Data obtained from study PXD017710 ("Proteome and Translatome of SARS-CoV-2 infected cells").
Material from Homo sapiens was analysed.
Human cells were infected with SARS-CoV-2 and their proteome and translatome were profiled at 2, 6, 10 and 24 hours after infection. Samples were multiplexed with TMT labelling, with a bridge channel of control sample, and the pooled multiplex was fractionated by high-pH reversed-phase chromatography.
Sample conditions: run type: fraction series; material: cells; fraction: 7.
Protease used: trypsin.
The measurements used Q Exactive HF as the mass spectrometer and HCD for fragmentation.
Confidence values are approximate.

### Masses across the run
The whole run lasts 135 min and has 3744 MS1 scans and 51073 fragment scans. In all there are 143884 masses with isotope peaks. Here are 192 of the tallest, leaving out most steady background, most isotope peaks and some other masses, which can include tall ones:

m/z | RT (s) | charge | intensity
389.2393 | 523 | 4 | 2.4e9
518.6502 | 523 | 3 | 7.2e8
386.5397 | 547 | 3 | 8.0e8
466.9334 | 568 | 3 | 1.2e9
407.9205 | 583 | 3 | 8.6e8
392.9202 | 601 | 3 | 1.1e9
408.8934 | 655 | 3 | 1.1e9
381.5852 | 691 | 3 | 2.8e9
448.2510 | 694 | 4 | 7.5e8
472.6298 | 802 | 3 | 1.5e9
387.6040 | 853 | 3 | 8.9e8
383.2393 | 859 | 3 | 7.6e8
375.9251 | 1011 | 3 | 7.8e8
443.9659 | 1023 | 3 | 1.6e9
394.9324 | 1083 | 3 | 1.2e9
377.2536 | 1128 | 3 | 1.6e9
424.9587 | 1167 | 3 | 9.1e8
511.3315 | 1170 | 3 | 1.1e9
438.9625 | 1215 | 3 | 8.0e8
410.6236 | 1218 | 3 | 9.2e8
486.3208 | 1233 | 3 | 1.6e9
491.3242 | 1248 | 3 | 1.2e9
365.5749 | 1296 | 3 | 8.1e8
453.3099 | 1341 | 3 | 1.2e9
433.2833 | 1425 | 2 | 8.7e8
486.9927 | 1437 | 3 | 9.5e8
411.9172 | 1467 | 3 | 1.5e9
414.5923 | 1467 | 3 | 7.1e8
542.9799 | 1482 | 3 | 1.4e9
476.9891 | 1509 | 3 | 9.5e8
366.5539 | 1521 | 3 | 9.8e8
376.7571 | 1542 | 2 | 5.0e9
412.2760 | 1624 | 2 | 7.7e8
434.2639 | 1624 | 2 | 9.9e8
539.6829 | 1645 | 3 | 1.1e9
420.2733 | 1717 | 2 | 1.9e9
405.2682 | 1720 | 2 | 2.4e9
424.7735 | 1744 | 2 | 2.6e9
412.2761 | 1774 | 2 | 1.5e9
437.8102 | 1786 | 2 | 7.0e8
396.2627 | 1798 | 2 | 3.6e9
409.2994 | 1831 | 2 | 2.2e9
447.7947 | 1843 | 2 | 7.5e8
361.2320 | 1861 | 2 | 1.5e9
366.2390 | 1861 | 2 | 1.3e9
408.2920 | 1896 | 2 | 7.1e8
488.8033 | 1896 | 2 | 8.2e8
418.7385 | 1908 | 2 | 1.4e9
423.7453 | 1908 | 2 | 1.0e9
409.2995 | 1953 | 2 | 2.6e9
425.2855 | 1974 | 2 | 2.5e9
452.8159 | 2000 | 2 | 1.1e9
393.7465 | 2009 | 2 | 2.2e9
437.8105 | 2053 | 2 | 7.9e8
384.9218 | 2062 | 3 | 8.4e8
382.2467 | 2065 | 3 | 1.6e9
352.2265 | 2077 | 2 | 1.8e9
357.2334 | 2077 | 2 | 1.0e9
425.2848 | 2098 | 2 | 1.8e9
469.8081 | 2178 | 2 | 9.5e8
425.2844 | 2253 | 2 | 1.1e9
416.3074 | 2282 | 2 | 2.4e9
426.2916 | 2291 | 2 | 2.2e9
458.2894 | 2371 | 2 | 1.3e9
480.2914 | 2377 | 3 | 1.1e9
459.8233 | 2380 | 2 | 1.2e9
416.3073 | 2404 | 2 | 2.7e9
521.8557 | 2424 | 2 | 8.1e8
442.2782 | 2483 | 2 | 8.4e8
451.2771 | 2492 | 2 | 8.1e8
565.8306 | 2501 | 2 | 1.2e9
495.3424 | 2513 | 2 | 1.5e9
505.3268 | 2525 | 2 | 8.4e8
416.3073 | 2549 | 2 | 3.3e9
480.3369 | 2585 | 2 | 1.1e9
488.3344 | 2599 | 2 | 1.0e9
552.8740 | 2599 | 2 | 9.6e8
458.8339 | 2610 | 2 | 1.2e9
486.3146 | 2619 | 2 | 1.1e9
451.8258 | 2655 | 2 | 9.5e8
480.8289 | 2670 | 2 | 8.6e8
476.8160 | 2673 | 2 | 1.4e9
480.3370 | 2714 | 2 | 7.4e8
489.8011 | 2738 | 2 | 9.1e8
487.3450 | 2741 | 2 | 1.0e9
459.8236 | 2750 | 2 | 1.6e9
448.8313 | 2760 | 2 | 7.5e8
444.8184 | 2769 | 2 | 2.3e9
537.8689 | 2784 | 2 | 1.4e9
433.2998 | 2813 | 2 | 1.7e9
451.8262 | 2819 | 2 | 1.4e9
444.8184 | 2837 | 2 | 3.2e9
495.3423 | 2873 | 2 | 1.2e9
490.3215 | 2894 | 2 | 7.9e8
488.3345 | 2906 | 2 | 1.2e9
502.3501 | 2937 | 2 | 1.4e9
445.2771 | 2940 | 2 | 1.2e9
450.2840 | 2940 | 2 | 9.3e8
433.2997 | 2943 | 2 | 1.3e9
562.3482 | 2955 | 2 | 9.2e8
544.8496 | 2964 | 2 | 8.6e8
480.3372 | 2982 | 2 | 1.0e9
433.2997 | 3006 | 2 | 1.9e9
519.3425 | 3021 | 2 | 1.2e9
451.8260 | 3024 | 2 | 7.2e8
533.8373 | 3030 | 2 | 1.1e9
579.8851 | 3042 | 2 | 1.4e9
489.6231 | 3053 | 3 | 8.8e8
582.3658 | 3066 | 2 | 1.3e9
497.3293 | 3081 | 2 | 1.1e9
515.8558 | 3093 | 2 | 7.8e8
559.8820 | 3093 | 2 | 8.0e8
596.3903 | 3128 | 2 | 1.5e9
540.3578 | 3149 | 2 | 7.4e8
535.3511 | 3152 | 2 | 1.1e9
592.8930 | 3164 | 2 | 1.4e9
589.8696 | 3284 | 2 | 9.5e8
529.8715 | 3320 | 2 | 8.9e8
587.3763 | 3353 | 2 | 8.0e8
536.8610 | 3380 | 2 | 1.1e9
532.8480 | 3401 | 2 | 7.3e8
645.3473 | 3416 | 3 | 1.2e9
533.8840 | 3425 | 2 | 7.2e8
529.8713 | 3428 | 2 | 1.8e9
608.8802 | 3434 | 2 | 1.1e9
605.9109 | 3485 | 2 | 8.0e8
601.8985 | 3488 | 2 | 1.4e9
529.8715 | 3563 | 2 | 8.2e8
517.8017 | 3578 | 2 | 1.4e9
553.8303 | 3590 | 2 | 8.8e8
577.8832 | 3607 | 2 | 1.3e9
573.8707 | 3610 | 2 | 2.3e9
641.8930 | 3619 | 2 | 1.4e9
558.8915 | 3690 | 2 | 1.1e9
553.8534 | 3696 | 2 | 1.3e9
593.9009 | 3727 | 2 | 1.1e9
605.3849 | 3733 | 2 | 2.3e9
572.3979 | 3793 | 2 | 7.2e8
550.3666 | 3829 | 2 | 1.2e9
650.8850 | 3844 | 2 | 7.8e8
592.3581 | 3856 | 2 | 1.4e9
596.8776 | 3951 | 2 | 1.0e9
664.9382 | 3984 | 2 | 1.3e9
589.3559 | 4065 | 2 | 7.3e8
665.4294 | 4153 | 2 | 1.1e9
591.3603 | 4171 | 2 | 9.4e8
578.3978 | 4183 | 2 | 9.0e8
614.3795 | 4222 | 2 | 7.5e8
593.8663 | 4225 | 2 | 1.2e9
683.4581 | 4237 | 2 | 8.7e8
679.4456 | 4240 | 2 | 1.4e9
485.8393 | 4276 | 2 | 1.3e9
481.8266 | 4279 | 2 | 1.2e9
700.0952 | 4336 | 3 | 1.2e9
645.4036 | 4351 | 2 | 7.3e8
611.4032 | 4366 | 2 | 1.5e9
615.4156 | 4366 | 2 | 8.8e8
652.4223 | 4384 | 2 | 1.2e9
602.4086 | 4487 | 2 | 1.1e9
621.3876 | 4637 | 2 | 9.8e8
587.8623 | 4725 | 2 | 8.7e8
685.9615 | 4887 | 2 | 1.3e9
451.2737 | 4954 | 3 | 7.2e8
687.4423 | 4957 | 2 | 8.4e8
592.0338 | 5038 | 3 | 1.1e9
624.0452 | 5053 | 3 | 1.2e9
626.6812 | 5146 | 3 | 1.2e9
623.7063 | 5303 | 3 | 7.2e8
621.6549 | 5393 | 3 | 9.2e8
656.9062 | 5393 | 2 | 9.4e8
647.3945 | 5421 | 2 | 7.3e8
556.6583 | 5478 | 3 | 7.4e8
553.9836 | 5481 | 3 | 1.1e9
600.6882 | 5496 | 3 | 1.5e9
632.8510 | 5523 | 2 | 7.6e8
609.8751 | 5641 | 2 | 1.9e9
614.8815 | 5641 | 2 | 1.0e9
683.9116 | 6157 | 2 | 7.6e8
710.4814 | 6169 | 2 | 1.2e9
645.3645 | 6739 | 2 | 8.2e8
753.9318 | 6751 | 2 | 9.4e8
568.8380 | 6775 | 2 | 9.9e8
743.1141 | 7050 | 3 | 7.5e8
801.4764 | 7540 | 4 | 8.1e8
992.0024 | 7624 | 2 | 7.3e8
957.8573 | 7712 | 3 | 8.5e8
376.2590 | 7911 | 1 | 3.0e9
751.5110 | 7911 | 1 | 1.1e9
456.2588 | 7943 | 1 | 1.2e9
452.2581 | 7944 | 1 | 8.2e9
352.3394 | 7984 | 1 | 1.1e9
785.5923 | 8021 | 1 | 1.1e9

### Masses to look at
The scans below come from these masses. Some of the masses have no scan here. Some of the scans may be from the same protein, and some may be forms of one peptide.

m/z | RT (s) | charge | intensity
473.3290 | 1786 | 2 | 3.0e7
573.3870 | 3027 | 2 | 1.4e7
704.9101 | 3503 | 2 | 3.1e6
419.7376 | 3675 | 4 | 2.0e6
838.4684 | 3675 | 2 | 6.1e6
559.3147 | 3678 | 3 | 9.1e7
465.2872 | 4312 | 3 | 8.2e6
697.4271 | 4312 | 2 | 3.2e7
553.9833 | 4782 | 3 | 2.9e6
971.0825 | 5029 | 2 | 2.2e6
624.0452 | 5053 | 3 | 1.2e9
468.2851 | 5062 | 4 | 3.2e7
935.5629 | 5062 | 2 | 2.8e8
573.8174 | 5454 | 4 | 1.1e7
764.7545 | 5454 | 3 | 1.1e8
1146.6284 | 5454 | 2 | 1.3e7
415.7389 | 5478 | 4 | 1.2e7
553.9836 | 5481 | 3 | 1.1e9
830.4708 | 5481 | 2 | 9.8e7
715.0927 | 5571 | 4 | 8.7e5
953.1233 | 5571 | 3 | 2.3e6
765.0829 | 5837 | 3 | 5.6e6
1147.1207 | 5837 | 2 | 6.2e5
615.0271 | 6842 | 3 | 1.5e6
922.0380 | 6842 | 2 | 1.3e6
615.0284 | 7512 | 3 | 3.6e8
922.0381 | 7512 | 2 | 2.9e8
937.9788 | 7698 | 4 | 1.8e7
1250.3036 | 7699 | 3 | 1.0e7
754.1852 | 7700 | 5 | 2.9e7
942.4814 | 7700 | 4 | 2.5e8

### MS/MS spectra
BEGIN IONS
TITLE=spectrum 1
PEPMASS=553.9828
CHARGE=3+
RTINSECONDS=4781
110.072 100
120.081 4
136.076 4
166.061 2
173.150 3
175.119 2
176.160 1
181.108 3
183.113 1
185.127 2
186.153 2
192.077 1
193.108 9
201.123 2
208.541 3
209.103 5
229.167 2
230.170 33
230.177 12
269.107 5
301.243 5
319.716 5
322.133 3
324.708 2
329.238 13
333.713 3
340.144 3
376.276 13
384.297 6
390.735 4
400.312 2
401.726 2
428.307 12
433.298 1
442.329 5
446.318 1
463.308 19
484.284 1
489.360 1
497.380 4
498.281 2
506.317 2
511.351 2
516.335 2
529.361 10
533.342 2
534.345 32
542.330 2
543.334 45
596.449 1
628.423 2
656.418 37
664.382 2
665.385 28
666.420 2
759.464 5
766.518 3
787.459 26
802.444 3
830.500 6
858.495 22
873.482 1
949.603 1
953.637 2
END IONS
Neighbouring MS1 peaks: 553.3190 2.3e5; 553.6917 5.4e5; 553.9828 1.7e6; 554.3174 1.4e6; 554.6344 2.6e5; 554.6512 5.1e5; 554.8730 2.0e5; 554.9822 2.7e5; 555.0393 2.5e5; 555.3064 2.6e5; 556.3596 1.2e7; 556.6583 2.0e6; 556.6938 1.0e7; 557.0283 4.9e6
Best candidate: [TMT6plex]-VVDLMAHMASK[TMT6plex] - 0.99
Protein: Glyceraldehyde-3-phosphate dehydrogenase (GAPDH, P04406)
Labelled peaks: 110.07 H immonium, 181.11 int AH-CO, 209.10 int AH, 230.17 whole tag, 269.11 int HM, 301.24 a1, 329.24 b1, 340.14 int MAH, 376.28 y1, 400.31 a2, 401.73 y5^2, 428.31 b2, 463.31 y2, 498.28 b7^2, 516.34 y3-H2O, 534.35 y3, 543.33 b3, 628.42 a4, 656.42 b4, 665.39 y4, 759.46 a5, 787.46 b5, 802.44 y5, 830.50 a6, 858.50 b6, 873.48 y6

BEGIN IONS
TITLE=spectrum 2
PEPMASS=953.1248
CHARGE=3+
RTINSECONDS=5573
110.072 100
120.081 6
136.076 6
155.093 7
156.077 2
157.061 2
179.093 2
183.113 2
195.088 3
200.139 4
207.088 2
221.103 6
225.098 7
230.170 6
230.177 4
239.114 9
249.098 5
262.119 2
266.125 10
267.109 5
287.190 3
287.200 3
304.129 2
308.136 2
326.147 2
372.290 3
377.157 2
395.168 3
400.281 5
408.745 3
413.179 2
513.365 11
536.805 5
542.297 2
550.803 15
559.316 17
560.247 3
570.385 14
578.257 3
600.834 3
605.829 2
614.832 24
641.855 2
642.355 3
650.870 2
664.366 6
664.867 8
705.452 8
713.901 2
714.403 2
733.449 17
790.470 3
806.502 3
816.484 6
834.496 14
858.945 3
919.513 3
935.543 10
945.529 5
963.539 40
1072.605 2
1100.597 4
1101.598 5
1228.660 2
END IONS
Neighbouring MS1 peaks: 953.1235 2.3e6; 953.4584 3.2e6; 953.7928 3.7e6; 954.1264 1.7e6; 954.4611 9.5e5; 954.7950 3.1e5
Best candidate: [TMT6plex]-GILGYTEHQVVSSDFNSDTHSSTF - 0.99
Protein: Glyceraldehyde-3-phosphate dehydrogenase (GAPDH, P04406)
Labelled peaks: 110.07 H immonium, 120.08 F immonium, 136.08 Y immonium, 207.09 int HS-H2O, 221.10 int TH-H2O, 225.10 int HS, 230.17 whole tag, 239.11 int TH, 249.10 int EH-H2O, 262.12 int FN, 266.13 int HQ, 267.11 int EH, 287.19 b1, 308.14 int THS-H2O, 326.15 int THS, 377.16 int EHQ-H2O, 395.17 int EHQ, 400.28 b2, 413.18 int THSS, 513.37 b3, 550.80 b8^2, 560.25 y5-H2O, 570.39 b4, 578.26 y5, 605.83 b9-H2O^2, 614.83 b9^2, 664.37 b10^2, 664.87 b10^2+i, 705.45 a5, 713.90 b11^2, 714.40 b11^2+i, 733.45 b5, 806.50 a6, 816.48 b6-H2O, 834.50 b6, 935.54 a7, 945.53 b7-H2O, 963.54 b7, 1072.61 a8, 1100.60 b8, 1101.60 b8+i, 1228.66 b9

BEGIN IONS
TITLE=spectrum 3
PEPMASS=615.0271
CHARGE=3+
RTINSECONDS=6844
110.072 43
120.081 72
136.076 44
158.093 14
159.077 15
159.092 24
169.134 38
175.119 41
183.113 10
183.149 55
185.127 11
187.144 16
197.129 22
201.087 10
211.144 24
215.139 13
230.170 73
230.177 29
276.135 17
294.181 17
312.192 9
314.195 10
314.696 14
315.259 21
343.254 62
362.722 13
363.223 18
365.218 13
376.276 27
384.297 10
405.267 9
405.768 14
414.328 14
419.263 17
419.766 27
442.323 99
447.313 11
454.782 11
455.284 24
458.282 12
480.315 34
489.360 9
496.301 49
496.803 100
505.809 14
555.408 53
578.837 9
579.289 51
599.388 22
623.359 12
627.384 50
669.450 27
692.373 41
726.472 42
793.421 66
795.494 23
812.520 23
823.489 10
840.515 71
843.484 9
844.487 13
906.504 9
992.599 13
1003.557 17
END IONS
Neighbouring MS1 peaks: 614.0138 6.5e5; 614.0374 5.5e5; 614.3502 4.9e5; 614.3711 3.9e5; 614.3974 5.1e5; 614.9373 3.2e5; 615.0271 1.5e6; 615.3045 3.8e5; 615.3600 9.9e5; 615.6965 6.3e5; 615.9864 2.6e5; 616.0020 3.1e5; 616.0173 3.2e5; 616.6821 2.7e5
Best candidate: [TMT6plex]-LVINGNPITIFQER - 0.99
Protein: Glyceraldehyde-3-phosphate dehydrogenase (GAPDH, P04406)
Labelled peaks: 120.08 F immonium, 158.09 y1-NH3, 175.12 y1, 230.17 whole tag, 294.18 int PIT-H2O, 312.19 int PIT, 315.26 a1, 343.25 b1, 414.33 a2, 442.32 b2, 555.41 b3, 579.29 y4, 669.45 b4, 692.37 y5, 726.47 b5, 793.42 y6, 812.52 a6, 823.49 b6-NH3, 840.52 b6, 906.50 y7, 1003.56 y8

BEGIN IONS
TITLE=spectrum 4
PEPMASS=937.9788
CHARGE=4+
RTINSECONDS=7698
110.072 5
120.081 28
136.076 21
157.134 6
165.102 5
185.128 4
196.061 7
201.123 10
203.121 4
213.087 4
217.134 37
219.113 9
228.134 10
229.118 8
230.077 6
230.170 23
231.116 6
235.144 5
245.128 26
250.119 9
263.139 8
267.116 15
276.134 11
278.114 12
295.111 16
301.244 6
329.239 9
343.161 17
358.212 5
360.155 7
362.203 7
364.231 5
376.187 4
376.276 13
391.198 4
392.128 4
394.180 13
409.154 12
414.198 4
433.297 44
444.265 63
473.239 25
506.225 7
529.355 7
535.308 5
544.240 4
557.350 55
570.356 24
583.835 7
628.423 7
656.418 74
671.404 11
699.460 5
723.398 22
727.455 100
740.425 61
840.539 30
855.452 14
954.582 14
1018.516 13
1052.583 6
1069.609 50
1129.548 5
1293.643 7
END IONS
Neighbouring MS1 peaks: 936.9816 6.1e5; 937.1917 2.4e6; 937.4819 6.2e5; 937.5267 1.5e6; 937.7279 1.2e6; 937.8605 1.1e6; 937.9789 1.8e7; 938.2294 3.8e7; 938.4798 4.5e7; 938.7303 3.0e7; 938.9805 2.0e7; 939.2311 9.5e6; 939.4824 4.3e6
Best candidate: [TMT6plex]-VDIVAINDPFIDLNYMVYMFQYDS[Dehydrated]THGK[TMT6plex] - 0.90
Protein: Glyceraldehyde-3-phosphate dehydrogenase (GAPDH, P04406)
Labelled peaks: 110.07 H immonium, 120.08 F immonium, 136.08 Y immonium, 157.13 int AI-CO, 185.13 int AI, 201.12 int DI-CO, 203.12 int MV-CO, 213.09 int DP, 217.13 int PF-CO, 228.13 int IN, 229.12 int DI, 230.08 int ND, 230.17 whole tag, 231.12 int MV, 235.14 int VY-CO, 245.13 int PF, 250.12 int NY-CO, 263.14 int VY, 267.12 int YM-CO, 276.13 int FQ, 278.11 int NY, 295.11 int YM, 301.24 a1, 329.24 b1, 343.16 int IND, 358.21 int PFI, 360.16 int DPF, 362.20 y5-NH3^2, 376.19 int FID, 376.28 y1, 391.20 int LNY, 394.18 int YMV, 409.15 int NYM, 414.20 int AIND, 433.30 y2, 444.27 b2, 473.24 int DPFI, 506.23 int DLNY, 529.36 a3, 557.35 b3, 570.36 y3, 628.42 a4, 656.42 b4, 671.40 y4, 699.46 a5, 723.40 y5-NH3, 727.46 b5, 740.43 y5, 840.54 b6, 855.45 y6, 954.58 b7, 1018.52 y7, 1052.58 b8-NH3, 1069.61 b8, 1129.55 y8-NH3, 1293.64 y9

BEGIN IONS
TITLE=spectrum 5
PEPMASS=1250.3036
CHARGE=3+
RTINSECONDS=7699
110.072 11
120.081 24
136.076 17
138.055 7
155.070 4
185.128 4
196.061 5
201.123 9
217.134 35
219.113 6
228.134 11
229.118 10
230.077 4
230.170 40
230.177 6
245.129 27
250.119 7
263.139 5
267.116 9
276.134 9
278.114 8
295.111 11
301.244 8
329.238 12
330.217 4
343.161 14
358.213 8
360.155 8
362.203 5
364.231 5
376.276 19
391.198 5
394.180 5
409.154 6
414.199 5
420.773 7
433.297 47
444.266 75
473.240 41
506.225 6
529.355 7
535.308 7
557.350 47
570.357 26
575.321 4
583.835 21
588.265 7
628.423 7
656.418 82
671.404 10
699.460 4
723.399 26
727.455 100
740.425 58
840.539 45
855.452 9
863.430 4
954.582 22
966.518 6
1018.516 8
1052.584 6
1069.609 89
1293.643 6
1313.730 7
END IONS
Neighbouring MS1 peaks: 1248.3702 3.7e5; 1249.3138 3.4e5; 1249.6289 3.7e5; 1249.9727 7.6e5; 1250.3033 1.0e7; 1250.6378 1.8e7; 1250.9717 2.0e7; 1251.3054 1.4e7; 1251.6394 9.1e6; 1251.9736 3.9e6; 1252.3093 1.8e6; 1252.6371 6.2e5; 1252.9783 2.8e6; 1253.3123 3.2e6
Same neutral mass as scan 4, at another charge and at about the same time. Shared peaks include that scan's y1, y2, y3, y4, y5, y6, y7 and y9.
Best candidate: [TMT6plex]-VDIVAINDPFIDLNYMVYMFQYDS[Dehydrated]THGK[TMT6plex] - 0.90
Protein: Glyceraldehyde-3-phosphate dehydrogenase (GAPDH, P04406)
Labelled peaks: 110.07 H immonium, 120.08 F immonium, 136.08 Y immonium, 185.13 int AI, 201.12 int DI-CO, 217.13 int PF-CO, 228.13 int IN, 229.12 int DI, 230.08 int ND, 230.17 whole tag, 245.13 int PF, 250.12 int NY-CO, 263.14 int VY, 267.12 int YM-CO, 276.13 int FQ, 278.11 int NY, 295.11 int YM, 301.24 a1, 329.24 b1, 343.16 int IND, 358.21 int PFI, 360.16 int DPF, 362.20 y5-NH3^2, 376.28 y1, 391.20 int LNY, 394.18 int YMV, 409.15 int NYM, 414.20 int AIND, 433.30 y2, 444.27 b2, 473.24 int DPFI, 506.23 int DLNY, 529.36 a3, 557.35 b3, 570.36 y3, 628.42 a4, 656.42 b4, 671.40 y4, 699.46 a5, 723.40 y5-NH3, 727.46 b5, 740.43 y5, 840.54 b6, 855.45 y6, 954.58 b7, 1018.52 y7, 1052.58 b8-NH3, 1069.61 b8, 1293.64 y9, 1313.73 b10

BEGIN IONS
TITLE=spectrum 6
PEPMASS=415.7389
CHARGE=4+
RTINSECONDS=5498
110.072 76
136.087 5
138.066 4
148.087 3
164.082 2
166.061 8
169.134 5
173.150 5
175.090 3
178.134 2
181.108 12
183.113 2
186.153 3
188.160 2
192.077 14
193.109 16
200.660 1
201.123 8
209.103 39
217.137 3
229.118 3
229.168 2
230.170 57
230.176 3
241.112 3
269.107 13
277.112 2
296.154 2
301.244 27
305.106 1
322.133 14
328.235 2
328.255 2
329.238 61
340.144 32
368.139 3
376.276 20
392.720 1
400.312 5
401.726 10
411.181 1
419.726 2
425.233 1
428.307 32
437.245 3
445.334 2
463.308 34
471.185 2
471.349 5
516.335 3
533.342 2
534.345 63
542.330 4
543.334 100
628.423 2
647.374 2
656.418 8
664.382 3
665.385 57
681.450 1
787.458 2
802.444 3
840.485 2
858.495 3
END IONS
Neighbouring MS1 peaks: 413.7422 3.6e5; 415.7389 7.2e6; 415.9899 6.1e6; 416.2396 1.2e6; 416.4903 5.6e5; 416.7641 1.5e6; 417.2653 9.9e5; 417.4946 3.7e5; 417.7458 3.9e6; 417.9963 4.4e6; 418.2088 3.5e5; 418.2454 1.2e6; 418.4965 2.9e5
The same neutral mass as scan 1, at another charge, but 12 min later. Recurring here: that scan's b5, b6, y1, y2, y3, y4, y5 and y5^2.
Best candidate: [TMT6plex]-VVDLMAHMASK[TMT6plex] - 0.99
Protein: Glyceraldehyde-3-phosphate dehydrogenase (GAPDH, P04406)
Labelled peaks: 110.07 H immonium, 181.11 int AH-CO, 201.12 int DL-CO, 209.10 int AH, 229.12 int DL, 230.17 whole tag, 241.11 int HM-CO, 269.11 int HM, 301.24 a1, 329.24 b1, 340.14 int MAH, 376.28 y1, 392.72 y5-H2O^2, 400.31 a2, 401.73 y5^2, 411.18 int AHMA, 428.31 b2, 437.25 y6^2, 463.31 y2, 471.19 int MAHM, 516.34 y3-H2O, 534.35 y3, 543.33 b3, 628.42 a4, 647.37 y4-H2O, 656.42 b4, 665.39 y4, 787.46 b5, 802.44 y5, 840.49 b6-H2O, 858.50 b6

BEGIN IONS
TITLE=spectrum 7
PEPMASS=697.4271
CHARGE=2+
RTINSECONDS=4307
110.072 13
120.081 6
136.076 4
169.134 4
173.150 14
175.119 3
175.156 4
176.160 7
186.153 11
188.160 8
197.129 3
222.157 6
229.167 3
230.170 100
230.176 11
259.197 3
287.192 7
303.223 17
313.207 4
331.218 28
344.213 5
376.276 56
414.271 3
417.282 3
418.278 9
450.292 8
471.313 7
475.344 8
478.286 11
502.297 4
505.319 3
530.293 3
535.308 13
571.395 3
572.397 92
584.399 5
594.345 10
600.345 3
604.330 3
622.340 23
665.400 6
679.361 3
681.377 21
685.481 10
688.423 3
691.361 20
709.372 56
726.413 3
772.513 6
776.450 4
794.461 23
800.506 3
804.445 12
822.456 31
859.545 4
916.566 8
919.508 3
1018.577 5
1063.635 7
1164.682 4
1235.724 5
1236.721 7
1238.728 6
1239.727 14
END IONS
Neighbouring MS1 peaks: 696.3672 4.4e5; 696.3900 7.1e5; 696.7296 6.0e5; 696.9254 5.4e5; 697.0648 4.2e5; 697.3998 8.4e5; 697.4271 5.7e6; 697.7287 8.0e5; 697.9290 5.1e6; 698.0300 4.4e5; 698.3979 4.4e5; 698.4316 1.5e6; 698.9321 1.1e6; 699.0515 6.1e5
Best candidate: [TMT6plex]-TFGSSLPVK[TMT6plex] - 0.99
Protein: Nuclear pore complex protein Nup133 (NUP133, Q8WUM0)
Labelled peaks: 120.08 F immonium, 169.13 int PV-CO, 197.13 int PV, 230.17 whole tag, 303.22 a1, 331.22 b1, 376.28 y1, 450.29 a2, 475.34 y2, 478.29 b2, 535.31 b3, 572.40 y3, 594.35 a4, 604.33 b4-H2O, 622.34 b4, 681.38 a5, 685.48 y4, 688.42 p-H2O^2, 691.36 b5-H2O, 709.37 b5, 772.51 y5, 794.46 a6, 804.45 b6-H2O, 822.46 b6, 859.55 y6, 916.57 y7, 919.51 b7, 1018.58 b8, 1063.64 y8

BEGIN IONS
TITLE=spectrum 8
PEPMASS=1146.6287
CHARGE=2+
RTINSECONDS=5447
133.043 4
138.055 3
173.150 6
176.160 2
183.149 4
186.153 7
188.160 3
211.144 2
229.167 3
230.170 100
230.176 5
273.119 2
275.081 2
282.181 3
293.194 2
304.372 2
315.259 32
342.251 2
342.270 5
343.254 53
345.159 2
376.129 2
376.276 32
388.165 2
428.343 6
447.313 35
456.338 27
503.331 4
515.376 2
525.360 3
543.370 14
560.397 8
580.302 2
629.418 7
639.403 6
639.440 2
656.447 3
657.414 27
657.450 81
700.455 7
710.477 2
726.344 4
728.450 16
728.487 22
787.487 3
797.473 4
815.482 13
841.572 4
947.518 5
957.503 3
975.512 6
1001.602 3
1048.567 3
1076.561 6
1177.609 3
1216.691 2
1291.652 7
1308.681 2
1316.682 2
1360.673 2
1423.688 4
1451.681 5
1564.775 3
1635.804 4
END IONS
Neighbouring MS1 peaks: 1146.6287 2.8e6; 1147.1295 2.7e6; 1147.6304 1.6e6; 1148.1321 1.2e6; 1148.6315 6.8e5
Best candidate: [TMT6plex]-IISNASC[Carbamidomethyl]TTNC[Carbamidomethyl]LAPLAK[TMT6plex] - 0.99
Protein: Glyceraldehyde-3-phosphate dehydrogenase (GAPDH, P04406)
Labelled peaks: 133.04 C(cam) immonium, 183.15 int PL-CO, 211.14 int PL, 230.17 whole tag, 273.12 int SNA, 275.08 int NC[Carbamidomethyl], 282.18 int LAP, 315.26 a1, 343.25 b1, 345.16 int C[Carbamidomethyl]LA, 376.13 int TNC[Carbamidomethyl], 376.28 y1, 388.17 int NC[Carbamidomethyl]L, 428.34 a2, 447.31 y2, 456.34 b2, 515.38 a3, 525.36 b3-H2O, 543.37 b3, 560.40 y3, 629.42 a4, 639.40 b4-H2O, 639.44 y4-H2O, 657.41 b4, 657.45 y4, 700.46 a5, 728.45 b5, 728.49 y5, 787.49 a6, 797.47 b6-H2O, 815.48 b6, 841.57 y6, 947.52 a7, 957.50 b7-H2O, 975.51 b7, 1001.60 y7, 1048.57 a8, 1076.56 b8, 1177.61 b9, 1216.69 y9, 1291.65 b10, 1423.69 a11, 1451.68 b11, 1564.78 b12, 1635.80 b13

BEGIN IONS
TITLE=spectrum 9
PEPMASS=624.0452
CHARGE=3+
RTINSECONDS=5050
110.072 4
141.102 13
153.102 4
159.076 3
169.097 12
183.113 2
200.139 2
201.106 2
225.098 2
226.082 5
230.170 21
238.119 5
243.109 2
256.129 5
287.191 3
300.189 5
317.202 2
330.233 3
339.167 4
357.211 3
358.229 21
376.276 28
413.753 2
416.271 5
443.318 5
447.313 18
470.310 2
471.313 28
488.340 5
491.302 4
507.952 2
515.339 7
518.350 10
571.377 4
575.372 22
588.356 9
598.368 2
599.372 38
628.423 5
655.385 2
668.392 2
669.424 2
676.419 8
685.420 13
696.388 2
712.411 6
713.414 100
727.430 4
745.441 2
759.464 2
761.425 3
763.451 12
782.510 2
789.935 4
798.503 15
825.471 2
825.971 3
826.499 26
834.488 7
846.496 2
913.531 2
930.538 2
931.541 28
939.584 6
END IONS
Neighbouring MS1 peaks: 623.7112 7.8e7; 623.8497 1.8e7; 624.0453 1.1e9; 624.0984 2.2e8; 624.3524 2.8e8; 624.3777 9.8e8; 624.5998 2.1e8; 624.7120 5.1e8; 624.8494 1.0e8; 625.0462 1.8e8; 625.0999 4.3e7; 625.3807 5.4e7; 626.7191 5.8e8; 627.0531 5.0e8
Best candidate: [TMT6plex]-GALQNIIPASTGAAK[TMT6plex] - 0.99
Protein: Glyceraldehyde-3-phosphate dehydrogenase (GAPDH, P04406)
Labelled peaks: 141.10 int PA-CO, 159.08 int AS, 169.10 int PA, 230.17 whole tag, 238.12 int PAS-H2O, 243.11 int QN, 256.13 int PAS, 287.19 b1, 330.23 a2, 358.23 b2, 376.28 y1, 443.32 a3, 447.31 y2, 471.31 b3, 518.35 y3, 571.38 a4, 575.37 y4, 599.37 b4, 676.42 y5, 685.42 a5, 696.39 b5-NH3, 713.41 b5, 745.44 y6-H2O, 763.45 y6, 798.50 a6, 826.50 b6, 834.49 y7, 913.53 y8-H2O, 931.54 y8, 939.58 b7

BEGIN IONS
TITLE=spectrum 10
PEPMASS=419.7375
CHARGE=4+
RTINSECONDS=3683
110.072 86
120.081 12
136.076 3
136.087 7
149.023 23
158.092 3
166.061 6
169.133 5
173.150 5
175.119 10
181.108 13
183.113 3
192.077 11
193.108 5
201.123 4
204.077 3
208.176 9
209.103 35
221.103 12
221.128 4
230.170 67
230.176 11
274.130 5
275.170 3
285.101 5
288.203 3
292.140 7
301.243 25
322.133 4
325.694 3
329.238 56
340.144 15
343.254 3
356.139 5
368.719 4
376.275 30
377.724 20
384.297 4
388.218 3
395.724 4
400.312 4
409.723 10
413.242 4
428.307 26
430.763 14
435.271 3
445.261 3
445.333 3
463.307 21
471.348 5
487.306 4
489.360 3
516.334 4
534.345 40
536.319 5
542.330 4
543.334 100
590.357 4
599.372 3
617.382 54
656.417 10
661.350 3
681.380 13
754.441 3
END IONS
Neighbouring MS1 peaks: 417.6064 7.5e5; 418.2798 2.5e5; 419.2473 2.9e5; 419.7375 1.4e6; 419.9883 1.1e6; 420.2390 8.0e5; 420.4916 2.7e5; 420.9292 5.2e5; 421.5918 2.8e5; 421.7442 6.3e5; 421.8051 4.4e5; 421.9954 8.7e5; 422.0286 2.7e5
Compared with scan 1, this peptide measures about 15.99 Da heavier. The peaks in common include scan 1's b1, b2, b3, b4, y1, y2 and y3. Shifted by that mass, divided by the ion's charge: that scan's y4 to 681.38, y5^2 to 409.72.
Best candidate: [TMT6plex]-VVDLMAHM[Oxidation]ASK[TMT6plex] - 0.98
Protein: Glyceraldehyde-3-phosphate dehydrogenase (GAPDH, P04406)
Labelled peaks: 110.07 H immonium, 181.11 int AH-CO, 209.10 int AH, 230.17 whole tag, 285.10 int HM[Oxidation], 301.24 a1, 329.24 b1, 340.14 int MAH, 356.14 int AHM[Oxidation], 376.28 y1, 377.72 y5-CH4SO^2, 400.31 a2, 409.72 y5^2, 428.31 b2, 463.31 y2, 516.33 y3-H2O, 534.35 y3, 543.33 b3, 617.38 y4-CH4SO, 656.42 b4, 681.38 y4, 754.44 y5-CH4SO

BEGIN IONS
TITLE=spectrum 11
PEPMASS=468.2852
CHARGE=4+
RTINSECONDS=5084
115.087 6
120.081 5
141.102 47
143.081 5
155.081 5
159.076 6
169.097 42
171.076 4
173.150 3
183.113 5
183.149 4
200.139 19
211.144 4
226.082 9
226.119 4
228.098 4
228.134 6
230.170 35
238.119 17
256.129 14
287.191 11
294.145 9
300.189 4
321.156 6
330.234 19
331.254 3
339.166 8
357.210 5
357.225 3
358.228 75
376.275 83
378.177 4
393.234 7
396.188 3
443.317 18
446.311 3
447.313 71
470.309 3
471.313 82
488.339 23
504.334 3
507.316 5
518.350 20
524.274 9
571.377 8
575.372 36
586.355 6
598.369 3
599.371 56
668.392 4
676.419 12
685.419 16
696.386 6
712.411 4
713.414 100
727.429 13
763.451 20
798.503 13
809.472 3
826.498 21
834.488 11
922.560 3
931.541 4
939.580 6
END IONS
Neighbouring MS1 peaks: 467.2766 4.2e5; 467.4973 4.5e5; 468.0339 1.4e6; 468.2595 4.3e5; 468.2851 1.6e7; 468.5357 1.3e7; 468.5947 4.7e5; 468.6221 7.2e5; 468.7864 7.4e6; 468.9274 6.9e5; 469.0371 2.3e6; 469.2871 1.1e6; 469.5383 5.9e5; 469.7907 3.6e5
The same neutral mass as scan 9, in a different charge state. Shared peaks include that scan's y1, y2, y3, y4, y5, y6, y7 and y8.
Best candidate: [TMT6plex]-GALQNIIPASTGAAK[TMT6plex] - 0.99
Protein: Glyceraldehyde-3-phosphate dehydrogenase (GAPDH, P04406)
Labelled peaks: 115.09 int AA-CO, 141.10 int PA-CO, 143.08 int AA, 159.08 int AS, 169.10 int PA, 183.15 int IP-CO, 200.14 int NI-CO, 211.14 int IP, 228.13 int NI, 230.17 whole tag, 238.12 int PAS-H2O, 256.13 int PAS, 287.19 b1, 330.23 a2, 358.23 b2, 376.28 y1, 443.32 a3, 447.31 y2, 471.31 b3, 518.35 y3, 571.38 a4, 575.37 y4, 599.37 b4, 676.42 y5, 685.42 a5, 696.39 b5-NH3, 713.41 b5, 763.45 y6, 798.50 a6, 809.47 b6-NH3, 826.50 b6, 834.49 y7, 922.56 b7-NH3, 931.54 y8, 939.58 b7

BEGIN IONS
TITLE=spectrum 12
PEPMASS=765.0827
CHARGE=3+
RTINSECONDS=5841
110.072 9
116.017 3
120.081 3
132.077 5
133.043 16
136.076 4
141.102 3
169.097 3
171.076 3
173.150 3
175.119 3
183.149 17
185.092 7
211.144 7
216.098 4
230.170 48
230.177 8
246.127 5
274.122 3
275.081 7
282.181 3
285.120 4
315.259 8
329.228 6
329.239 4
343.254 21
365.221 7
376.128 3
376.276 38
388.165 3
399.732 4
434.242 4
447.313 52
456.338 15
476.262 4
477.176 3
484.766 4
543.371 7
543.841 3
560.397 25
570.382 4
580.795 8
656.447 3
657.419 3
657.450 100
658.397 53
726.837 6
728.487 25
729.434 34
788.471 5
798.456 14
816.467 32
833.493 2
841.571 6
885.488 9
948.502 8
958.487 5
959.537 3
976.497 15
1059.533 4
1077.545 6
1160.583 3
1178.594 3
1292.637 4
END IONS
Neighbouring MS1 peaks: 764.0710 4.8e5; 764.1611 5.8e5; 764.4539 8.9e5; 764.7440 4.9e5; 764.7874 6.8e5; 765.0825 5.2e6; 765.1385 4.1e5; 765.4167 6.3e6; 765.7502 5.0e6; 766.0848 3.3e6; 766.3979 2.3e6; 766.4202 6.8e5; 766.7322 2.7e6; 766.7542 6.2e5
Compared with scan 8, the neutral mass is about 0.98 Da heavier. The peaks in common include that scan's b2, b3, y1, y2, y3, y4, y5 and y6. Shifted by that mass: that scan's b4 to 658.40, b5 to 729.43, b6 to 816.47, b7 to 976.50, b8 to 1077.55.
Best candidate: [TMT6plex]-IISN[Deamidated]ASC[Carbamidomethyl]TTNC[Carbamidomethyl]LAPLAK[TMT6plex] - 0.99
Protein: Glyceraldehyde-3-phosphate dehydrogenase (GAPDH, P04406)
Labelled peaks: 133.04 C(cam) immonium, 141.10 int AP-CO, 169.10 int AP, 183.15 int PL-CO, 211.14 int PL, 216.10 int TN, 230.17 whole tag, 246.13 int C[Carbamidomethyl]L-CO, 274.12 int C[Carbamidomethyl]L, 275.08 int NC[Carbamidomethyl], 282.18 int LAP, 315.26 a1, 329.23 y4^2, 343.25 b1, 376.13 int TNC[Carbamidomethyl], 376.28 y1, 388.17 int NC[Carbamidomethyl]L, 447.31 y2, 456.34 b2, 477.18 int C[Carbamidomethyl]TTN, 543.37 b3, 560.40 y3, 657.45 y4, 658.40 b4, 728.49 y5, 729.43 b5, 788.47 a6, 798.46 b6-H2O, 816.47 b6, 841.57 y6, 948.50 a7, 958.49 b7-H2O, 976.50 b7, 1059.53 b8-H2O, 1077.55 b8, 1160.58 b9-H2O, 1178.59 b9, 1292.64 b10

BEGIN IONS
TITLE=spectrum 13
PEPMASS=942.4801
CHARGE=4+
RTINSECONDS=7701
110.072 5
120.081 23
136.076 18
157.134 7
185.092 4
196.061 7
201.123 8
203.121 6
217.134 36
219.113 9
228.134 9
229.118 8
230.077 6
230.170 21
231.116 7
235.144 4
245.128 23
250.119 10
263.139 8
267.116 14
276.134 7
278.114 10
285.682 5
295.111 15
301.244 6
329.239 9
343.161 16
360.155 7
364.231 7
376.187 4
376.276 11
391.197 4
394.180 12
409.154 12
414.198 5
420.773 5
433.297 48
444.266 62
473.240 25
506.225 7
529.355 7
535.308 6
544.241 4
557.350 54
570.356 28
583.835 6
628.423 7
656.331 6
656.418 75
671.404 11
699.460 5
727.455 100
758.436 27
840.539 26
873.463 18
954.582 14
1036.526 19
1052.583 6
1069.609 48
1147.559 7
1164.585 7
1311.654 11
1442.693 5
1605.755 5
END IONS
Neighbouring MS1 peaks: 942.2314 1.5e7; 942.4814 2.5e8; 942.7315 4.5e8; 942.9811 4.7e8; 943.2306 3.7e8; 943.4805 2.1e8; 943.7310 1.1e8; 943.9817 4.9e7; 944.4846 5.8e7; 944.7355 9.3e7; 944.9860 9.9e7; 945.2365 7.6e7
Relative to scan 5, the neutral mass is about 18.00 Da heavier. The peaks in common include that scan's b5, b6, b7, b8, y1, y2, y3 and y4. Shifted by that mass: scan 5's y5 to 758.44, y6 to 873.46, y7 to 1036.53, y9 to 1311.65.
Best candidate: [TMT6plex]-VDIVAINDPFIDLNYMVYMFQYDSTHGK[TMT6plex] - 0.99
Protein: Glyceraldehyde-3-phosphate dehydrogenase (GAPDH, P04406)
Labelled peaks: 110.07 H immonium, 120.08 F immonium, 136.08 Y immonium, 201.12 int DI-CO, 203.12 int MV-CO, 217.13 int PF-CO, 228.13 int IN, 229.12 int DI, 230.08 int ND, 230.17 whole tag, 231.12 int MV, 235.14 int VY-CO, 245.13 int PF, 250.12 int NY-CO, 263.14 int VY, 267.12 int YM-CO, 276.13 int FQ, 278.11 int NY, 285.68 y3^2, 295.11 int YM, 301.24 a1, 329.24 b1, 343.16 int IND, 360.16 int DPF, 376.19 int FID, 376.28 y1, 391.20 int LNY, 394.18 int YMV, 409.15 int NYM, 414.20 int AIND, 433.30 y2, 444.27 b2, 473.24 int DPFI, 506.23 int DLNY, 529.36 a3, 557.35 b3, 570.36 y3, 628.42 a4, 656.33 y9^2, 656.42 b4, 671.40 y4, 699.46 a5, 727.46 b5, 758.44 y5, 840.54 b6, 873.46 y6, 954.58 b7, 1036.53 y7, 1052.58 b8-NH3, 1069.61 b8, 1147.56 y8-NH3, 1164.59 y8, 1311.65 y9, 1442.69 y10, 1605.76 y11

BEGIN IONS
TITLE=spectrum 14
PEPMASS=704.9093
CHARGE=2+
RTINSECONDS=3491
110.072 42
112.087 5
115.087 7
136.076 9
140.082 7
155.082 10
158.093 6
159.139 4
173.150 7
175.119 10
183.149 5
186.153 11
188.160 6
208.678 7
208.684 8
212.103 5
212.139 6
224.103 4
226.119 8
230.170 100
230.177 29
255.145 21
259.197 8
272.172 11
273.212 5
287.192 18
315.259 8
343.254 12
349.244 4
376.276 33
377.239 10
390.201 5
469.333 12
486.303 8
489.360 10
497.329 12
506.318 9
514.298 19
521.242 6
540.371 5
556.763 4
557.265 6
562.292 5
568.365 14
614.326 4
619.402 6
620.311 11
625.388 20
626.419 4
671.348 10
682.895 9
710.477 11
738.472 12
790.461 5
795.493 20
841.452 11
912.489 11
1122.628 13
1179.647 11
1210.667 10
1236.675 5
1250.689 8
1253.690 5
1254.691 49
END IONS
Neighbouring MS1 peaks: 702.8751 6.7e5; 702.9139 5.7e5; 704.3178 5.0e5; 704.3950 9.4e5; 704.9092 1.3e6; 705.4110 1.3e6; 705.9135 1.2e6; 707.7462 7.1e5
Best candidate: [TMT6plex]-GPLAGLGPGSTPR - 0.99
Protein: Nuclear pore complex protein Nup133 (NUP133, Q8WUM0)
Labelled peaks: 112.09 R-NH3 immonium, 158.09 y1-NH3, 175.12 y1, 212.10 int GPG, 230.17 whole tag, 255.15 y2-NH3, 259.20 a1, 272.17 y2, 287.19 b1, 469.33 a3, 497.33 b3, 540.37 a4, 568.37 b4, 614.33 y6, 625.39 b5, 671.35 y7, 710.48 a6, 738.47 b6, 795.49 b7, 841.45 y9, 912.49 y10, 1122.63 y12

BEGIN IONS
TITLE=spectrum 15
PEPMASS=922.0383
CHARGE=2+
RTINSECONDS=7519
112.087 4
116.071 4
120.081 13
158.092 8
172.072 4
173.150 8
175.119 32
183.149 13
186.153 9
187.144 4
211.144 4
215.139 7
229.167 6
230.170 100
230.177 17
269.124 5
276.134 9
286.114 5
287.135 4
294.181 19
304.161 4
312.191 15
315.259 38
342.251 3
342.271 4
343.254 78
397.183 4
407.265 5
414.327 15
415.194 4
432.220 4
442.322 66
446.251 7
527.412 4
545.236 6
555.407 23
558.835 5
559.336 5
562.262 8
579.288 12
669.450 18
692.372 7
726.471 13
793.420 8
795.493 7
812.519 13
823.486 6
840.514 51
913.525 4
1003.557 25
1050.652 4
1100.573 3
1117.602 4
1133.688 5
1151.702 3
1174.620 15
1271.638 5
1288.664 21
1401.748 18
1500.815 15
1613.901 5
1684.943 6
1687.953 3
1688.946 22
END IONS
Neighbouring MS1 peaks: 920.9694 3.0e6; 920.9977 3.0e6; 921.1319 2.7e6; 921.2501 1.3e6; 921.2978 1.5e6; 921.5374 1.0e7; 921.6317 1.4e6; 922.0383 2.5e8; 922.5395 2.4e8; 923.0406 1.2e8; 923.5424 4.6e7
Same neutral mass as scan 3, at another charge, but 11 min later. Shared peaks include that scan's b4, b5, b6, y1, y4, y5, y6 and y8.
Best candidate: [TMT6plex]-LVINGNPITIFQER - 0.99
Protein: Glyceraldehyde-3-phosphate dehydrogenase (GAPDH, P04406)
Labelled peaks: 112.09 R-NH3 immonium, 120.08 F immonium, 158.09 y1-NH3, 172.07 int NG, 175.12 y1, 183.15 int PI-CO, 187.14 int IT-CO, 211.14 int PI, 215.14 int IT, 230.17 whole tag, 269.12 int GNP, 276.13 int FQ, 286.11 int NGN, 287.14 y2-NH3, 294.18 int PIT-H2O, 304.16 y2, 312.19 int PIT, 315.26 a1, 343.25 b1, 414.33 a2, 415.19 y3-NH3, 432.22 y3, 442.32 b2, 527.41 a3, 555.41 b3, 562.26 y4-NH3, 579.29 y4, 669.45 b4, 692.37 y5, 726.47 b5, 793.42 y6, 812.52 a6, 823.49 b6-NH3, 840.51 b6, 913.53 p-NH3^2, 1003.56 y8, 1050.65 b8, 1100.57 y9-NH3, 1117.60 y9, 1133.69 b9-H2O, 1151.70 b9, 1174.62 y10, 1271.64 y11-NH3, 1288.66 y11, 1401.75 y12, 1500.82 y13

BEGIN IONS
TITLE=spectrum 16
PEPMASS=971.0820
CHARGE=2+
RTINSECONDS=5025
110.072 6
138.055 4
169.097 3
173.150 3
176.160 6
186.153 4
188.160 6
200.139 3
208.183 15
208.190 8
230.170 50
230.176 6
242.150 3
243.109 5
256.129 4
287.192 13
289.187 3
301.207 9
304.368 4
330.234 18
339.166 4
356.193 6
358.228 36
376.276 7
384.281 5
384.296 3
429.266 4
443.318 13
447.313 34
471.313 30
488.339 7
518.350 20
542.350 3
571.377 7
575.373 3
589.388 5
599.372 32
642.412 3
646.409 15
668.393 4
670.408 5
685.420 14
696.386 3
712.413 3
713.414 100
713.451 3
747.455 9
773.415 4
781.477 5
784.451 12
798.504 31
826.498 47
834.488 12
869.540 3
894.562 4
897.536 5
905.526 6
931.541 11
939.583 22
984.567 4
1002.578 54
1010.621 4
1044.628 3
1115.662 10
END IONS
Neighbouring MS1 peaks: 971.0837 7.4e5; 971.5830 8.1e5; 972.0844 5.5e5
Against scan 9, the neutral mass is about 71.04 Da heavier. The peaks in common include that scan's b1, b2, b3, b4, b5, b6 and b7. Shifted by that mass: that scan's y1 to 447.31 (y2 here), y2 to 518.35 (y3 here), y3 to 589.39 (y4 here), y4 to 646.41 (y5 here), y5 to 747.46 (y6 here).
Best candidate: [TMT6plex]-GALQNIIPASTGAAK[TMT6plex]A - 0.99
Protein: Glyceraldehyde-3-phosphate dehydrogenase (GAPDH, P04406)
Labelled peaks: 169.10 int PA, 230.17 whole tag, 242.15 int LQ, 243.11 int QN, 256.13 int PAS, 287.19 b1, 330.23 a2, 356.19 int LQN, 358.23 b2, 443.32 a3, 447.31 y2, 471.31 b3, 518.35 y3, 571.38 y4-H2O, 589.39 y4, 599.37 b4, 646.41 y5, 685.42 a5, 696.39 b5-NH3, 713.41 b5, 747.46 y6, 798.50 a6, 826.50 b6, 834.49 y7, 905.53 y8, 939.58 b7, 984.57 y9-H2O, 1002.58 y9, 1115.66 y10

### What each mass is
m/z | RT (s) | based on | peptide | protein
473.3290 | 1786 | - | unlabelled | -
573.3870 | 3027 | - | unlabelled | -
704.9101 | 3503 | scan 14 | [TMT6plex]-GPLAGLGPGSTPR | NUP133
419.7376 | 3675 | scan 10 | [TMT6plex]-VVDLMAHM[Oxidation]ASK[TMT6plex] | GAPDH
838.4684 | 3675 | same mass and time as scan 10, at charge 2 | [TMT6plex]-VVDLMAHM[Oxidation]ASK[TMT6plex] | GAPDH
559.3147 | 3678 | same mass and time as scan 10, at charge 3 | [TMT6plex]-VVDLMAHM[Oxidation]ASK[TMT6plex] | GAPDH
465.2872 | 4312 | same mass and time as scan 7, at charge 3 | [TMT6plex]-TFGSSLPVK[TMT6plex] | NUP133
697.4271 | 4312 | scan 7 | [TMT6plex]-TFGSSLPVK[TMT6plex] | NUP133
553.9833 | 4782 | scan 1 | [TMT6plex]-VVDLMAHMASK[TMT6plex] | GAPDH
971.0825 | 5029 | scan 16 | [TMT6plex]-GALQNIIPASTGAAK[TMT6plex]A | GAPDH
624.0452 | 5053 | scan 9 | [TMT6plex]-GALQNIIPASTGAAK[TMT6plex] | GAPDH
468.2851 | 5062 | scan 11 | [TMT6plex]-GALQNIIPASTGAAK[TMT6plex] | GAPDH
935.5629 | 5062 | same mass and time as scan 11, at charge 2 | [TMT6plex]-GALQNIIPASTGAAK[TMT6plex] | GAPDH
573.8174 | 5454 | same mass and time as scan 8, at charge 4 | [TMT6plex]-IISNASC[Carbamidomethyl]TTNC[Carbamidomethyl]LAPLAK[TMT6plex] | GAPDH
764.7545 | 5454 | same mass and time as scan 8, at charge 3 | [TMT6plex]-IISNASC[Carbamidomethyl]TTNC[Carbamidomethyl]LAPLAK[TMT6plex] | GAPDH
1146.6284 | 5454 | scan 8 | [TMT6plex]-IISNASC[Carbamidomethyl]TTNC[Carbamidomethyl]LAPLAK[TMT6plex] | GAPDH
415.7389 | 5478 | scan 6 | [TMT6plex]-VVDLMAHMASK[TMT6plex] | GAPDH
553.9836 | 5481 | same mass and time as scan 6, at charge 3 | [TMT6plex]-VVDLMAHMASK[TMT6plex] | GAPDH
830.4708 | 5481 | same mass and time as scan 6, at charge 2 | [TMT6plex]-VVDLMAHMASK[TMT6plex] | GAPDH
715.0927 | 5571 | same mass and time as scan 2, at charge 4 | [TMT6plex]-GILGYTEHQVVSSDFNSDTHSSTF | GAPDH
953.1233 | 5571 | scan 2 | [TMT6plex]-GILGYTEHQVVSSDFNSDTHSSTF | GAPDH
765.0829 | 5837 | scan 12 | [TMT6plex]-IISN[Deamidated]ASC[Carbamidomethyl]TTNC[Carbamidomethyl]LAPLAK[TMT6plex] | GAPDH
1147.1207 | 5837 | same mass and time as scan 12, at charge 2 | [TMT6plex]-IISN[Deamidated]ASC[Carbamidomethyl]TTNC[Carbamidomethyl]LAPLAK[TMT6plex] | GAPDH
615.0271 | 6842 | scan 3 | [TMT6plex]-LVINGNPITIFQER | GAPDH
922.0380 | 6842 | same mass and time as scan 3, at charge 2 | [TMT6plex]-LVINGNPITIFQER | GAPDH
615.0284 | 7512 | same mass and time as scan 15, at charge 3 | [TMT6plex]-LVINGNPITIFQER | GAPDH
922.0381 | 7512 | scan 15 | [TMT6plex]-LVINGNPITIFQER | GAPDH
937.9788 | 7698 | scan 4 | [TMT6plex]-VDIVAINDPFIDLNYMVYMFQYDS[Dehydrated]THGK[TMT6plex] | GAPDH
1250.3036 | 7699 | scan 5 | [TMT6plex]-VDIVAINDPFIDLNYMVYMFQYDS[Dehydrated]THGK[TMT6plex] | GAPDH
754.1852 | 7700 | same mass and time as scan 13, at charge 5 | [TMT6plex]-VDIVAINDPFIDLNYMVYMFQYDSTHGK[TMT6plex] | GAPDH
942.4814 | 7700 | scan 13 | [TMT6plex]-VDIVAINDPFIDLNYMVYMFQYDSTHGK[TMT6plex] | GAPDH

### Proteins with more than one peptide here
- Scans 1, 2, 3, 4, 5, 6, 8, 9, 10, 11, 12, 13, 15 and 16: 7 peptides of Glyceraldehyde-3-phosphate dehydrogenase (GAPDH, P04406). These scans cover residues 28-55, 67-80, 146-162, 201-216, 272-295 and 324-334 of its 335 residues.
- Scans 7 and 14: 2 peptides of Nuclear pore complex protein Nup133 (NUP133, Q8WUM0). These scans cover residues 18-30 and 83-91 of its 1156 residues.